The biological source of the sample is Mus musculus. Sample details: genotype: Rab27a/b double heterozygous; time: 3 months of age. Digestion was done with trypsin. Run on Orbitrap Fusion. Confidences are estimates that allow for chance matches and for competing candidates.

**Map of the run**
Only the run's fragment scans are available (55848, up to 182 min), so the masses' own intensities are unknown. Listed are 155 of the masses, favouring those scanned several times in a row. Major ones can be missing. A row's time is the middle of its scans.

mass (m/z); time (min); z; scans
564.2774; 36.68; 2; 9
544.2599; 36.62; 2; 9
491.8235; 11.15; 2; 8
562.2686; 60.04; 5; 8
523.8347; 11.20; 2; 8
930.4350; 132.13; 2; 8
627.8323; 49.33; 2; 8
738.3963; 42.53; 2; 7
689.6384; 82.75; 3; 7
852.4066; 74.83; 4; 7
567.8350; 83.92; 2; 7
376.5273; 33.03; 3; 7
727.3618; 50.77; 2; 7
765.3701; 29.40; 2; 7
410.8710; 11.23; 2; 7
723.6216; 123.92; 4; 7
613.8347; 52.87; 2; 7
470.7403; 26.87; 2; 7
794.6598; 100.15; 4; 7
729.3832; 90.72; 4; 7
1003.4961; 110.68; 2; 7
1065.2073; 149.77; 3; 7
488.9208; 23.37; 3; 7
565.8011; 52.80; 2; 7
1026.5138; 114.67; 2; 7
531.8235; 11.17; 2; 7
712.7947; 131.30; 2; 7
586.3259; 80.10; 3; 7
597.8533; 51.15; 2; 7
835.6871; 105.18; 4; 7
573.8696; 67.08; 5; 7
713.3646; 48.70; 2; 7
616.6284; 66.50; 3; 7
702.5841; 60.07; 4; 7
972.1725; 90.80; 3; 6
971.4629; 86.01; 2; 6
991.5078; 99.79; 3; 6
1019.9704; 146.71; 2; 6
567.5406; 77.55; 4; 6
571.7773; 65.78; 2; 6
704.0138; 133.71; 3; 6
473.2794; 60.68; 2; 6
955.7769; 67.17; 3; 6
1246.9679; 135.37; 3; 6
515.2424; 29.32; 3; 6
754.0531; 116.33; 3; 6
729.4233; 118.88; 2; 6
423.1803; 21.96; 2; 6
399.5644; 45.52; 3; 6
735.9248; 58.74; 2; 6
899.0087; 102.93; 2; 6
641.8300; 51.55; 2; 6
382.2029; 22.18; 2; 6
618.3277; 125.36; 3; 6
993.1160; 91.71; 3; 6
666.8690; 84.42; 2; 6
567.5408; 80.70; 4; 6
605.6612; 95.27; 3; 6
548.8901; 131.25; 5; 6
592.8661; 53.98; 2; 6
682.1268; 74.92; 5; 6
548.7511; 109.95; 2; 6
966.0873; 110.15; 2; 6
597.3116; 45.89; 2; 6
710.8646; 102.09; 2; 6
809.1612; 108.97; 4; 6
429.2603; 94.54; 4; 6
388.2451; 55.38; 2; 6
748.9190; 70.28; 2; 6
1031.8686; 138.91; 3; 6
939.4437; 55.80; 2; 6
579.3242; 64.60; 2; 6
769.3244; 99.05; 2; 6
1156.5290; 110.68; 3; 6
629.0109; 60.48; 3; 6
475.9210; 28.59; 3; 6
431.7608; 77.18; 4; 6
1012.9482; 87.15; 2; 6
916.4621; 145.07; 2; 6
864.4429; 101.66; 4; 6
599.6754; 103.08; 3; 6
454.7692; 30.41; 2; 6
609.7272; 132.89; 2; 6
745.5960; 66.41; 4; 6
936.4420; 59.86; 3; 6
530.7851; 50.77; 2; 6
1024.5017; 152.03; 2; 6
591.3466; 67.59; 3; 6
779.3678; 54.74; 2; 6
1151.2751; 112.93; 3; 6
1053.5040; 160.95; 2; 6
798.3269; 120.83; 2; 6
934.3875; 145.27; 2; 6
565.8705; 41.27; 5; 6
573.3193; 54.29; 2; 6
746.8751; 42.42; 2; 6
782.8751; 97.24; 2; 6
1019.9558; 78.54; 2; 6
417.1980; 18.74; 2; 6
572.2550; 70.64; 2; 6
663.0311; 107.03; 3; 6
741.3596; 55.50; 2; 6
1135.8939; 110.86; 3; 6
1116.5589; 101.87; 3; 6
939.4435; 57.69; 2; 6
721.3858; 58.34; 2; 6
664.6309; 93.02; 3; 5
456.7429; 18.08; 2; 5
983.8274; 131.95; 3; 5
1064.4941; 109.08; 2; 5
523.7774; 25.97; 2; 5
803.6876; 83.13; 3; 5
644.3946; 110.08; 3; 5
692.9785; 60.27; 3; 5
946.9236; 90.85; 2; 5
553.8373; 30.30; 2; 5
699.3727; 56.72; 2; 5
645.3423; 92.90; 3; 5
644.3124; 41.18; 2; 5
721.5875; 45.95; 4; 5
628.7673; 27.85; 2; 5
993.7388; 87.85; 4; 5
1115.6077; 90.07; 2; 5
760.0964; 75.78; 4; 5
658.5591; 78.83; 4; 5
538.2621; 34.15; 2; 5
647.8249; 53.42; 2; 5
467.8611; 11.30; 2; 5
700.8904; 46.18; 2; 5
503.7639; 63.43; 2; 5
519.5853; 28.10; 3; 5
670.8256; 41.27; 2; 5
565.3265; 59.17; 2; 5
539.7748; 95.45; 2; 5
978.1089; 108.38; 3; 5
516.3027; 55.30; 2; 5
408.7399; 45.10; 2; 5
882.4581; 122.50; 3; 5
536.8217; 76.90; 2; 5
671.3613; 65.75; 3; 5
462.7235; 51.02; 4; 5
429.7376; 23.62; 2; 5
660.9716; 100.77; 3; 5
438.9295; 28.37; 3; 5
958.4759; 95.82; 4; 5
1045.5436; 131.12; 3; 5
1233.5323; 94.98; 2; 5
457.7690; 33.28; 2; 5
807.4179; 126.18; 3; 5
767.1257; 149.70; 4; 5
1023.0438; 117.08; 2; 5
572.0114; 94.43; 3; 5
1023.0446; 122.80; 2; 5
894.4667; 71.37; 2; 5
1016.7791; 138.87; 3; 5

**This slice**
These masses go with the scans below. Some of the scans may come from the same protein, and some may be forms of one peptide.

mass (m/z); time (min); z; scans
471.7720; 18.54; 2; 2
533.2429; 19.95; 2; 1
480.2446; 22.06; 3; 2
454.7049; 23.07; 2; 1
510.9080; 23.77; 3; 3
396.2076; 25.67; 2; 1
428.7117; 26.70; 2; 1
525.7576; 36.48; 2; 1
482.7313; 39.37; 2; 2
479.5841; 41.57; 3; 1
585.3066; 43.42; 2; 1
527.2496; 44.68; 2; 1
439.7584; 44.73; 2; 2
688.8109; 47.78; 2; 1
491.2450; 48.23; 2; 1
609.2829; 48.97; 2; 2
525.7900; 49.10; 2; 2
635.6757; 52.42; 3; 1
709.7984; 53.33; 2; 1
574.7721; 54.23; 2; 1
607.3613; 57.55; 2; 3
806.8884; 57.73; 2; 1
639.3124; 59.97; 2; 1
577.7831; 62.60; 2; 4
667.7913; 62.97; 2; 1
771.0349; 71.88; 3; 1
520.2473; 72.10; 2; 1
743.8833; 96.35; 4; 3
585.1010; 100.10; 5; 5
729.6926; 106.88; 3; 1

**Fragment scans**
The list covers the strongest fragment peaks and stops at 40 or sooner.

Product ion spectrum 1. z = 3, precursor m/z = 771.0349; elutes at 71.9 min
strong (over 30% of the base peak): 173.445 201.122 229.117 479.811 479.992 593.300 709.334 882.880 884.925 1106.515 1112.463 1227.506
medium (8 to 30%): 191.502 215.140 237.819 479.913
Plausible peptides: {"DIQVSSGGVLKDPC[+58.0055]FNPGYEK": 0.90}
Source protein: Ectonucleoside triphosphate diphosphohydrolase 1 (Entpd1, P55772)
Assigned peaks:
593.300	y5
1112.463	y9
1227.506	y10
884.925	y16^2
229.117	b2
201.122	a2

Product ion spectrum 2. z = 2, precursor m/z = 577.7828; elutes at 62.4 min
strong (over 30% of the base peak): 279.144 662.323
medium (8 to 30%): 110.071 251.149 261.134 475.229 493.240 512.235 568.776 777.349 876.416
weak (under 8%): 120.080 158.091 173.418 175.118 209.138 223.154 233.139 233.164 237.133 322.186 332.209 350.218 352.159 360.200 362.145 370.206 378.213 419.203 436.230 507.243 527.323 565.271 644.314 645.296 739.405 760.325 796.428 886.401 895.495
Plausible peptides: {"KGSPYGENFR": 0.85, "another sequence or form": 0.15}
Source protein: Angiogenin-4 (Ang4, Q3TMQ6)
Assigned peaks:
175.118	y1
322.186	y2
436.230	y3
565.271	y4
370.206	b4
158.091	y1-NH3
419.203	y3-NH3
568.776	parent-H2O^2
120.080	immonium F

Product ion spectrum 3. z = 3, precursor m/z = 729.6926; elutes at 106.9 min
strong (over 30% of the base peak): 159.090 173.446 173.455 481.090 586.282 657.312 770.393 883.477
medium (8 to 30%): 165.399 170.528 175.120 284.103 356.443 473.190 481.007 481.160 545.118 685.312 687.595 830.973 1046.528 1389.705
Plausible peptides: {"WNQQQLDDLYLIAIC[+58.0055]HR": 0.90}
Source protein: m7GpppX diphosphatase (Dcps, Q9DAR7)
Assigned peaks:
175.120	y1
473.190	y3
586.282	y4
657.312	y5
770.393	y6
883.477	y7
1046.528	y8
1389.705	y11
685.312	b5
284.103	b2-NH3
159.090	immonium W

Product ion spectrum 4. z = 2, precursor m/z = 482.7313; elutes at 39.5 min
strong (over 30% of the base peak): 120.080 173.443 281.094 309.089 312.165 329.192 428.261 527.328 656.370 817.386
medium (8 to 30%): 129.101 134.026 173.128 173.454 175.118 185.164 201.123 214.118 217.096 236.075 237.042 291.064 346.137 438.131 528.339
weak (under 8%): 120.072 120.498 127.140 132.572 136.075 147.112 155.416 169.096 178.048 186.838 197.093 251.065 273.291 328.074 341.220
Plausible peptides: {"FC[+58.0055]EVVPGR": 0.90}
Source protein: Inositol-3-phosphate synthase 1 (Isyna1, Q9JHU9)
Assigned peaks:
175.118	y1
329.192	y3
428.261	y4
527.328	y5
656.370	y6
817.386	y7
309.089	b2
438.131	b3
312.165	y3-NH3
281.094	a2
291.064	internal C[+58.0055]E
120.080	immonium F

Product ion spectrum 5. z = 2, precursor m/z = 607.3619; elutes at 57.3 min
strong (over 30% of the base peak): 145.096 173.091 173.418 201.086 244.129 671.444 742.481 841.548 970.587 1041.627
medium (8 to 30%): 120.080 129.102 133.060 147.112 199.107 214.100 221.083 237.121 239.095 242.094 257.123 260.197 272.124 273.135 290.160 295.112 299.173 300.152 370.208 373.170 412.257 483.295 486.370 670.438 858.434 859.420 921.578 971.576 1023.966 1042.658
Plausible peptides: {"TAAEVAGQLIIK": 0.99}
Source protein: Transferrin receptor protein 1 (Tfrc, Q62351)
Assigned peaks:
147.112	y1
260.197	y2
671.444	y6
742.481	y7
841.548	y8
970.587	y9
1041.627	y10
173.091	b2
244.129	b3
373.170	b4
129.102	y1-H2O
145.096	a2
201.086	internal AE
257.123	internal AGQ
272.124	internal AAE
299.173	internal GQL
300.152	internal AEV
370.208	internal AGQL
412.257	internal GQLI

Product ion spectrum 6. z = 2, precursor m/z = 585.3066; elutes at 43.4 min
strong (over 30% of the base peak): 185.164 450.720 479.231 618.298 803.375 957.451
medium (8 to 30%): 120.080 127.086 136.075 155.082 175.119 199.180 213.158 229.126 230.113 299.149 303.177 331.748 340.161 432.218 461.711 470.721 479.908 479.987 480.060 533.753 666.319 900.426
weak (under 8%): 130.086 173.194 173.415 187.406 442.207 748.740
Plausible peptides: {"LVGPGQWEGAR": 0.99}
Source protein: Dimethylaniline monooxygenase [N-oxide-forming] 2 (Fmo2, Q8K2I3)
Assigned peaks:
175.119	y1
303.177	y3
432.218	y4
618.298	y5
803.375	y7
900.426	y8
450.720	y8^2
957.451	y9
479.231	y9^2
213.158	b2
229.126	y2-NH3
442.207	y8-NH3^2
470.721	y9-NH3^2
185.164	a2
127.086	internal GP-CO
155.082	internal GP
340.161	internal GPGQ

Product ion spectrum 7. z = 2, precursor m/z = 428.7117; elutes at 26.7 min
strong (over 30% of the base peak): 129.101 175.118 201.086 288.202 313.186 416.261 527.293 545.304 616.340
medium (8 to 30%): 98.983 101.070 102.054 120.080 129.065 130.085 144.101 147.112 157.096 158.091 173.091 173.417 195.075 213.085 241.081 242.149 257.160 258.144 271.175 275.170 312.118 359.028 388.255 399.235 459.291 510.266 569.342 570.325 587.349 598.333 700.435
Plausible peptides: {"(-17.03)-QEAEQLR": 0.90}
Source protein: Guanine nucleotide-binding protein G(I)/G(S)/G(T) subunit beta-2 (Gnb2, P62880) (or a close relative)
Assigned peaks:
175.118	y1
288.202	y2
416.261	y3
545.304	y4
616.340	y5
241.081	b2
312.118	b3
158.091	y1-NH3
271.175	y2-NH3
399.235	y3-NH3
527.293	y4-H2O
598.333	y5-H2O
213.085	a2
173.091	internal EA-CO
201.086	internal EA
242.149	internal QL
101.070	immonium Q
102.054	immonium E

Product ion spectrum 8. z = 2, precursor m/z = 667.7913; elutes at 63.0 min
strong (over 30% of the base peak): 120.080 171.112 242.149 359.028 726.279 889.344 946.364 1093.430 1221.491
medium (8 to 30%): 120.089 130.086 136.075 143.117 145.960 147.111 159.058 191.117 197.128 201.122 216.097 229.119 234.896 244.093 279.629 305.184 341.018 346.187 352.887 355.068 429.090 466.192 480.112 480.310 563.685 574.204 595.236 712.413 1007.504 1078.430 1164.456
Plausible peptides: {"IGAFGYMEC[+58.0055]SAK": 0.90}
Source protein: Transforming protein RhoA (Rhoa, Q9QUI0)
Assigned peaks:
147.111	y1
305.184	y3
466.192	y4
595.236	y5
726.279	y6
889.344	y7
946.364	y8
1093.430	y9
1164.456	y10
1221.491	y11
171.112	b2
242.149	b3
130.086	y1-NH3
201.122	y2-NH3
143.117	a2
120.080	immonium F
136.075	immonium Y

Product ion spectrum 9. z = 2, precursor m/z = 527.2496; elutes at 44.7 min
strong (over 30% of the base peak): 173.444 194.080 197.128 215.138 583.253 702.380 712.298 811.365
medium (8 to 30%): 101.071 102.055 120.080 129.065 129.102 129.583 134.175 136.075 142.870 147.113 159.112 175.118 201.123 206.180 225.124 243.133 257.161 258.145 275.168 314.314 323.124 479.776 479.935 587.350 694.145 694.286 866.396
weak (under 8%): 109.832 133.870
Plausible peptides: {"ELVEC[+58.0055]FQK": 0.90}
Source protein: Delta(3,5)-Delta(2,4)-dienoyl-CoA isomerase, mitochondrial (Ech1, O35459)
Assigned peaks:
147.113	y1
275.168	y2
583.253	y4
712.298	y5
811.365	y6
243.133	b2
129.102	y1-H2O
257.161	y2-H2O
258.145	y2-NH3
694.286	y5-H2O
225.124	b2-H2O
102.055	a1
215.138	a2
101.071	immonium Q
120.080	immonium F

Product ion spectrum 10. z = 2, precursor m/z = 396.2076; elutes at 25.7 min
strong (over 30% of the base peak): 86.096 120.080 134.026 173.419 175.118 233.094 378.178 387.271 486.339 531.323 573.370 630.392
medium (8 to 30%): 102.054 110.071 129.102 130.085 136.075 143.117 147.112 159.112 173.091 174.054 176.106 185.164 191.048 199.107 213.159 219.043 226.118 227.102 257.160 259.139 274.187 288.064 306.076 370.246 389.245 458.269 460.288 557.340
Plausible peptides: {"C[+58.0055]GSVLVR": 0.90}
Source protein: Small ribosomal subunit protein uS5 (Rps2, P25444)
Assigned peaks:
175.118	y1
274.187	y2
387.271	y3
486.339	y4
573.370	y5
630.392	y6
219.043	b2
306.076	b3
257.160	y2-NH3
370.246	y3-NH3
288.064	b3-H2O
134.026	a1
191.048	a2
185.164	internal VL-CO
213.159	internal VL
86.096	immonium L/I

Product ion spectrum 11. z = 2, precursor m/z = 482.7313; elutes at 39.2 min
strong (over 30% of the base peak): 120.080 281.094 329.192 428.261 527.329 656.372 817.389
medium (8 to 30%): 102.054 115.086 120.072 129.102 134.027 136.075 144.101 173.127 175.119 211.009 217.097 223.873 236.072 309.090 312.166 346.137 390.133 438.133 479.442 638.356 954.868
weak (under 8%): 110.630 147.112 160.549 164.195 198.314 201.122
Same precursor as scan 4 and at about the same time. Recurring here: scan 4's b2, b3, y1, y3, y4, y5, y6 and y7.
Plausible peptides: {"FC[+58.0055]EVVPGR": 0.90}
Source protein: Inositol-3-phosphate synthase 1 (Isyna1, Q9JHU9)
Assigned peaks:
175.119	y1
329.192	y3
428.261	y4
527.329	y5
656.372	y6
817.389	y7
309.090	b2
438.133	b3
312.166	y3-NH3
638.356	y6-H2O
281.094	a2
390.133	internal C[+58.0055]EV
102.054	immonium E
120.080	immonium F

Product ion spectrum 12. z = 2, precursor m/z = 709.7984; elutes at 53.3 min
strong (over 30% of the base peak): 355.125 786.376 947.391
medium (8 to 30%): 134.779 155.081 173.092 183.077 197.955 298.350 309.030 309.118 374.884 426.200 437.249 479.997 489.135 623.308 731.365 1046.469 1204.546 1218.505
Plausible peptides: {"EAGDVC[+58.0055]YADVYR": 0.90}
Source protein: Serine/arginine-rich splicing factor 1 (Srsf1, Q6PDM2)
Assigned peaks:
437.249	y3
623.308	y5
786.376	y6
947.391	y7
1218.505	y10
183.077	b2-H2O
355.125	b4-H2O
173.092	a2

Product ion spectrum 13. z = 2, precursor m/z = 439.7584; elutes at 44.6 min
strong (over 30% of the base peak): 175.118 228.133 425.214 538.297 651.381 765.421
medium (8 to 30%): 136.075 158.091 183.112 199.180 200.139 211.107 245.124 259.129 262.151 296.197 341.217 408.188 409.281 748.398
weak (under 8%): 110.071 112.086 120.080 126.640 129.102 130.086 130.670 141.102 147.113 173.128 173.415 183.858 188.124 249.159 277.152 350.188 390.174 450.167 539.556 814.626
Plausible peptides: {"INLIYSR": 0.99}
Source protein: Delta(3,5)-Delta(2,4)-dienoyl-CoA isomerase, mitochondrial (Ech1, O35459)
Assigned peaks:
175.118	y1
262.151	y2
425.214	y3
538.297	y4
651.381	y5
765.421	y6
228.133	b2
341.217	b3
158.091	y1-NH3
245.124	y2-NH3
408.188	y3-NH3
748.398	y6-NH3
211.107	b2-NH3
200.139	a2
249.159	internal IY-CO
277.152	internal IY
112.086	immonium R-NH3
136.075	immonium Y

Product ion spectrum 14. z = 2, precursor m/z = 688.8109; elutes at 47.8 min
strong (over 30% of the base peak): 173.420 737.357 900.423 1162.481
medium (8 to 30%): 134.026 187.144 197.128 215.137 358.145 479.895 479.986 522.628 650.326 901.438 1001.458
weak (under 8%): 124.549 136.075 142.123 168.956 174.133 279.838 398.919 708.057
Plausible peptides: {"LTC[+58.0055]TYSGFSSPR": 0.90}
Source protein: Junctional adhesion molecule A (F11r, O88792)
Assigned peaks:
650.326	y6
737.357	y7
900.423	y8
1001.458	y9
1162.481	y10
215.137	b2
197.128	b2-H2O
358.145	b3-H2O
187.144	a2
136.075	immonium Y

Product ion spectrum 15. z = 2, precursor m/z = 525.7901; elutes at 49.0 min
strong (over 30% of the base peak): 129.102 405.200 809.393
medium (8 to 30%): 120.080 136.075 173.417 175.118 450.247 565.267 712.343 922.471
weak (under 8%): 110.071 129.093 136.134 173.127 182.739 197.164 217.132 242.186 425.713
Plausible peptides: {"KLPFDQFR": 0.99}
Source protein: Ectonucleoside triphosphate diphosphohydrolase 1 (Entpd1, P55772)
Assigned peaks:
175.118	y1
450.247	y3
565.267	y4
712.343	y5
809.393	y6
405.200	y6^2
922.471	y7
242.186	b2
120.080	immonium F

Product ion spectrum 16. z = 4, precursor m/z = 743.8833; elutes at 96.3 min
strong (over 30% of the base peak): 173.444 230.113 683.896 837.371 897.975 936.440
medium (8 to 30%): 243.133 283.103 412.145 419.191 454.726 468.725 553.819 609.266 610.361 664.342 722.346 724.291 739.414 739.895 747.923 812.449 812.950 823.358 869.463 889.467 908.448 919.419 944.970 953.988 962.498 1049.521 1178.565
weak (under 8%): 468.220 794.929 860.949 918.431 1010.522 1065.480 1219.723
Plausible peptides: unknown

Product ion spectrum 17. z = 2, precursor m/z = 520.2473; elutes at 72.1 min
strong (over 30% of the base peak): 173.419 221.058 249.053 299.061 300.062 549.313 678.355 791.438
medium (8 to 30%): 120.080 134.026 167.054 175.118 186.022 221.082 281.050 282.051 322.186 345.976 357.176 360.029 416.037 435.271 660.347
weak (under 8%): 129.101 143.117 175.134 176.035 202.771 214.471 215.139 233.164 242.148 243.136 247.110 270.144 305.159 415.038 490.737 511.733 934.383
Plausible peptides: {"SC[+58.0055]IENIFR": 0.90}
Source protein: Inositol-3-phosphate synthase 1 (Isyna1, Q9JHU9)
Assigned peaks:
175.118	y1
322.186	y2
435.271	y3
549.313	y4
678.355	y5
791.438	y6
249.053	b2
305.159	y2-NH3
660.347	y5-H2O
221.058	a2
511.733	parent-NH3^2
357.176	internal IEN
120.080	immonium F

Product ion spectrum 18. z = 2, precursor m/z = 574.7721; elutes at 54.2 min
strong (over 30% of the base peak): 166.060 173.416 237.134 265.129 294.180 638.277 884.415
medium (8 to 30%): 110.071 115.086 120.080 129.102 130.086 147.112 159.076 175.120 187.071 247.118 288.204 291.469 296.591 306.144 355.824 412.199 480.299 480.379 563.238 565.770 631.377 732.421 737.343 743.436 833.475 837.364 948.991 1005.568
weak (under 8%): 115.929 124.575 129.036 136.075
Plausible peptides: {"(+27.99)-HVFVGGDDFK": 0.90}
Source protein: Inositol-3-phosphate synthase 1 (Isyna1, Q9JHU9)
Assigned peaks:
147.112	y1
294.180	y2
638.277	y6
737.343	y7
884.415	y8
166.060	b1
265.129	b2
412.199	b3
129.102	y1-H2O
130.086	y1-NH3
563.238	y5-H2O
247.118	b2-H2O
237.134	a2
565.770	parent-H2O^2
110.071	immonium H
120.080	immonium F

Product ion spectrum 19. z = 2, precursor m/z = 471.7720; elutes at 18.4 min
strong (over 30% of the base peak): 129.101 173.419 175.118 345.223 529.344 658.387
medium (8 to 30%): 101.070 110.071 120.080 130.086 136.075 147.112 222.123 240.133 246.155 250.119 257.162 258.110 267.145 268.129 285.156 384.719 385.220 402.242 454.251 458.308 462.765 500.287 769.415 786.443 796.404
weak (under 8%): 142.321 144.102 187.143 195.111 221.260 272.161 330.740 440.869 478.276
Plausible peptides: {"GVQAELVAR": 0.45, "GQVAELVAR": 0.30, "another sequence or form": 0.25}
Assigned peaks, taking the likeliest candidate:
175.118	y1
246.155	y2
345.223	y3
458.308	y4
658.387	y6
786.443	y7
285.156	b3
769.415	y7-NH3
384.719	y7-H2O^2
267.145	b3-H2O
268.129	b3-NH3
129.101	a2
257.162	a3
462.765	parent-H2O^2
101.070	immonium Q
385.220	y7-H2O^2 13C

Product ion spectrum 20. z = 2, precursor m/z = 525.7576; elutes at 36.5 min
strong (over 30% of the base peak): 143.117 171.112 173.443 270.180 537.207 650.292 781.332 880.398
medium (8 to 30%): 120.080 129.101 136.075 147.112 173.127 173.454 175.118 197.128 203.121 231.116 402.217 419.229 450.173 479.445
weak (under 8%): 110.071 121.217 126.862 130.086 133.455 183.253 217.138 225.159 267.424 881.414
Plausible peptides: {"AVVMISC[+58.0055]NR": 0.90}
Source protein: Cation-dependent mannose-6-phosphate receptor (M6pr, P24668)
Assigned peaks:
175.118	y1
450.173	y3
537.207	y4
650.292	y5
781.332	y6
880.398	y7
171.112	b2
270.180	b3
143.117	a2
203.121	internal VM-CO
231.116	internal VM

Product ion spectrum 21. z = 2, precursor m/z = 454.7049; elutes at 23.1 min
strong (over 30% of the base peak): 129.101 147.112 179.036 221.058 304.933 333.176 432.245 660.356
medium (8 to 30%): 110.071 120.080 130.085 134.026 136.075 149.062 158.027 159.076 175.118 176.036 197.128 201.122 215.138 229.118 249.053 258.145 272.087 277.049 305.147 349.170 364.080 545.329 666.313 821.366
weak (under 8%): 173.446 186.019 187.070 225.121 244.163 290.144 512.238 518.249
Plausible peptides: {"SC[+58.0055]DLVGEK": 0.90}
Source protein: Cation-dependent mannose-6-phosphate receptor (M6pr, P24668)
Assigned peaks:
147.112	y1
333.176	y3
432.245	y4
545.329	y5
660.356	y6
821.366	y7
249.053	b2
364.080	b3
129.101	y1-H2O
130.085	y1-NH3
258.145	y2-H2O
221.058	a2
159.076	internal GE-CO
187.070	internal GE
201.122	internal DL-CO
229.118	internal DL
277.049	internal C[+58.0055]D

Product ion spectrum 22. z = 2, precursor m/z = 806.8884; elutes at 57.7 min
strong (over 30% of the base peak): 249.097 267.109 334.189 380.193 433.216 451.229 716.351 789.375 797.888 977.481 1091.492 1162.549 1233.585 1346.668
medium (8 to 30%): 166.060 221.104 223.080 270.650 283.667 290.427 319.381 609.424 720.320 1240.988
Plausible peptides: {"(+27.99)-HTLAANFNPVSEER": 0.85, "another sequence or form": 0.15}
Source protein: Cation-dependent mannose-6-phosphate receptor (M6pr, P24668)
Assigned peaks:
716.351	y6
1162.549	y10
1233.585	y11
1346.668	y12
166.060	b1
267.109	b2
380.193	b3
451.229	b4
249.097	b2-H2O
433.216	b4-H2O
797.888	parent-H2O^2

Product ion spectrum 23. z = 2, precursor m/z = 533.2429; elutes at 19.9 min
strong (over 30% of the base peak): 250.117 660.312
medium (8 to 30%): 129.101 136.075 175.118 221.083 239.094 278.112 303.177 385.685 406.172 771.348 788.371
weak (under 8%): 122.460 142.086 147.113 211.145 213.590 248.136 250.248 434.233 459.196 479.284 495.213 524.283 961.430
Plausible peptides: {"NYQPC[+58.0055]VQR": 0.90}
Source protein: Endoplasmic reticulum aminopeptidase 1 (Erap1, Q9EQH2)
Assigned peaks:
175.118	y1
303.177	y2
660.312	y5
788.371	y6
278.112	b2
406.172	b3
771.348	y6-NH3
250.117	a2
136.075	immonium Y

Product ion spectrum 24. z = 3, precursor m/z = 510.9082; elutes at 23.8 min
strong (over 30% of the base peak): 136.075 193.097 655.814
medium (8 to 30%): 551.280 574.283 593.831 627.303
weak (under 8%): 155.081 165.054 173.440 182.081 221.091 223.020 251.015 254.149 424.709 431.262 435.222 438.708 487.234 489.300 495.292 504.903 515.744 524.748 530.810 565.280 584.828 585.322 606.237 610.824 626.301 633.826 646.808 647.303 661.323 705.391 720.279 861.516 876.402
Plausible peptides: unidentified

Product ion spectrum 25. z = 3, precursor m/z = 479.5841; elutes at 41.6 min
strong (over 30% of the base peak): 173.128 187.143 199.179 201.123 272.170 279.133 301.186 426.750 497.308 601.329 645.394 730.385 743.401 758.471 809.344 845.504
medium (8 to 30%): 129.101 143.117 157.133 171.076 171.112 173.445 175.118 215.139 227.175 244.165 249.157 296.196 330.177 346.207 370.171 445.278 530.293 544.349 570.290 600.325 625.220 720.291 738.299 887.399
Plausible peptides: {"EDSSHSLALPVGPK": 0.60, "another sequence or form": 0.40}
Source protein: Junctional cadherin 5-associated protein (Jcad, Q5DTX6), if the peptide is right
Assigned peaks:
244.165	y2
301.186	y3
497.308	y5
249.157	y5^2
129.101	y1-H2O
625.220	b6-H2O
738.299	b7-H2O
809.344	b8-H2O

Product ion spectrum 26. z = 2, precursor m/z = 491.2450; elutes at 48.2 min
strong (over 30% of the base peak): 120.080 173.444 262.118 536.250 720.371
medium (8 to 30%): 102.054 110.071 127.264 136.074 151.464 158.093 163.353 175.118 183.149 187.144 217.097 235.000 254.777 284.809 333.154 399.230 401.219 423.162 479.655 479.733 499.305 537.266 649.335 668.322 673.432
Plausible peptides: {"FNAILC[+58.0055]SR": 0.90}
Source protein: Annexin A11 (Anxa11, P97384)
Assigned peaks:
175.118	y1
423.162	y3
536.250	y4
649.335	y5
720.371	y6
262.118	b2
333.154	b3
158.093	y1-NH3
120.080	immonium F

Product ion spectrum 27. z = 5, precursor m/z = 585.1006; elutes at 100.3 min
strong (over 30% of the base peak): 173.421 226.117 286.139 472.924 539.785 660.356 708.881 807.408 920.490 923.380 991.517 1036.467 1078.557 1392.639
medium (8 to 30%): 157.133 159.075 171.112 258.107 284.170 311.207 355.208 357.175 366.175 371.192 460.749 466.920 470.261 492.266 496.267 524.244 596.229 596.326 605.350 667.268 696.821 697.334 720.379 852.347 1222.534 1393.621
Plausible peptides: no reliable match

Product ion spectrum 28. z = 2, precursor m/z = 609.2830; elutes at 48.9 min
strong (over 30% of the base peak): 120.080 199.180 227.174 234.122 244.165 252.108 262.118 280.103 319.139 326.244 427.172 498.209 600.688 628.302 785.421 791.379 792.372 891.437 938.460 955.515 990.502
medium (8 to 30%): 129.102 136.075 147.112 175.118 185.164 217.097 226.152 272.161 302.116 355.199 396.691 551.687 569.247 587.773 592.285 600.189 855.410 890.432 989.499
Plausible peptides: {"(+27.99)-GGHFAAFEEPK": 0.75, "another sequence or form": 0.25}
Source protein: Epoxide hydrolase 1 (Ephx1, Q9D379), if the peptide is right
Assigned peaks:
147.112	y1
244.165	y2
938.460	y8
280.103	b3
427.172	b4
498.209	b5
569.247	b6
129.102	y1-H2O
226.152	y2-H2O
355.199	y3-H2O
252.108	a3
120.080	immonium F

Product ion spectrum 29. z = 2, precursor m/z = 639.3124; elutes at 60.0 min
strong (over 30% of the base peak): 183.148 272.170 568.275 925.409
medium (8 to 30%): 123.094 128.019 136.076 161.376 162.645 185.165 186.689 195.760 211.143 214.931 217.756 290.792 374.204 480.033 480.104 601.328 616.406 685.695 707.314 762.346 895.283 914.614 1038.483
Plausible peptides: {"AAPLYC[+58.0055]LSEPR": 0.90}
Source protein: Junctional cadherin 5-associated protein (Jcad, Q5DTX6)
Assigned peaks:
272.170	y2
601.328	y5
762.346	y6
925.409	y7
1038.483	y8
568.275	y9^2
183.148	internal PL-CO
211.143	internal PL
374.204	internal PLY
136.076	immonium Y

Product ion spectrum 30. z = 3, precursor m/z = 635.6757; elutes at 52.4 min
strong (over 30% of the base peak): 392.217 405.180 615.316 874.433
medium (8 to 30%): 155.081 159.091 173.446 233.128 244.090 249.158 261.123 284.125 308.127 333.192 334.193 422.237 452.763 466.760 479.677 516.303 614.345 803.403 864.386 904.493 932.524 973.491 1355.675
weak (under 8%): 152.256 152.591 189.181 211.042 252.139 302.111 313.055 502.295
Plausible peptides: {"PGPGIKPGEVVATSPLPC[+58.0055]K": 0.90}
Source protein: Inositol-3-phosphate synthase 1 (Isyna1, Q9JHU9)
Assigned peaks:
308.127	y2
405.180	y3
615.316	y5
803.403	y7
874.433	y8
973.491	y9
1355.675	y13
904.493	y18^2
155.081	b2
252.139	b3
422.237	b5
932.524	b10
466.760	b10^2
516.303	b11^2
284.125	internal PGE

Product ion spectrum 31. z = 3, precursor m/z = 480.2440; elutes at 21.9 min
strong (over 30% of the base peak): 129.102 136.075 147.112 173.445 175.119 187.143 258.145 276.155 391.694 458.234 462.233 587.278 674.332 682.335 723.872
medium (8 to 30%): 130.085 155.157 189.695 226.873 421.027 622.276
Plausible peptides: not identified

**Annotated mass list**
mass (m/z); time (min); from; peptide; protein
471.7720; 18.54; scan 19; GVQAELVAR (only a guess); -
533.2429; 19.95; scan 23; NYQPC[+58.0055]VQR; Erap1
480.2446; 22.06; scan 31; not assigned; -
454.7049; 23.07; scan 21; SC[+58.0055]DLVGEK; M6pr
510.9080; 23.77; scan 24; not assigned; -
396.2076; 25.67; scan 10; C[+58.0055]GSVLVR; Rps2
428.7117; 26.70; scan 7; (-17.03)-QEAEQLR; Gnb2 (or a close relative)
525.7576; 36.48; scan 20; AVVMISC[+58.0055]NR; M6pr
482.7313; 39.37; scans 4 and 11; FC[+58.0055]EVVPGR; Isyna1
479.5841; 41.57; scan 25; EDSSHSLALPVGPK (uncertain); Jcad, if the peptide is right
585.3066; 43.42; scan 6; LVGPGQWEGAR; Fmo2
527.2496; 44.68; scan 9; ELVEC[+58.0055]FQK; Ech1
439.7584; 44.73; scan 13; INLIYSR; Ech1
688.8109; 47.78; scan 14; LTC[+58.0055]TYSGFSSPR; F11r
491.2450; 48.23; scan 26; FNAILC[+58.0055]SR; Anxa11
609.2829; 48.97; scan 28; (+27.99)-GGHFAAFEEPK (uncertain); Ephx1, if the peptide is right
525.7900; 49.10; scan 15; KLPFDQFR; Entpd1
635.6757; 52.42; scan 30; PGPGIKPGEVVATSPLPC[+58.0055]K; Isyna1
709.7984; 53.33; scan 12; EAGDVC[+58.0055]YADVYR; Srsf1
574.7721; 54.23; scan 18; (+27.99)-HVFVGGDDFK; Isyna1
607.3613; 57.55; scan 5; TAAEVAGQLIIK; Tfrc
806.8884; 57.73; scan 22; (+27.99)-HTLAANFNPVSEER; M6pr
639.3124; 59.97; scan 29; AAPLYC[+58.0055]LSEPR; Jcad
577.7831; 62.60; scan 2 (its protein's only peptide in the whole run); KGSPYGENFR; Ang4 (rests on one peptide)
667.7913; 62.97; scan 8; IGAFGYMEC[+58.0055]SAK; Rhoa
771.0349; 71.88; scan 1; DIQVSSGGVLKDPC[+58.0055]FNPGYEK; Entpd1
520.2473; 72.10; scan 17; SC[+58.0055]IENIFR; Isyna1
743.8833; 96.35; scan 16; not assigned; -
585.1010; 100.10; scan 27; not assigned; -
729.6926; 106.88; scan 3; WNQQQLDDLYLIAIC[+58.0055]HR; Dcps

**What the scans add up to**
- Scans 1 and 15: 2 peptides of Ectonucleoside triphosphate diphosphohydrolase 1 (Entpd1, P55772). These scans cover residues 268-288 and 307-314 of its 510 residues.
- Scans 4, 11, 17, 18 and 30: 4 peptides of Inositol-3-phosphate synthase 1 (Isyna1, Q9JHU9). These scans cover residues 234-241, 296-305, 484-491 and 511-529 of its 557 residues.
- Scans 9 and 13: 2 peptides of Delta(3,5)-Delta(2,4)-dienoyl-CoA isomerase, mitochondrial (Ech1, O35459). These scans cover residues 87-94 and 276-282 of its 327 residues.
- Scans 20, 21 and 22: 3 peptides of Cation-dependent mannose-6-phosphate receptor (M6pr, P24668). These scans cover residues 32-39 and 140-162 of its 278 residues.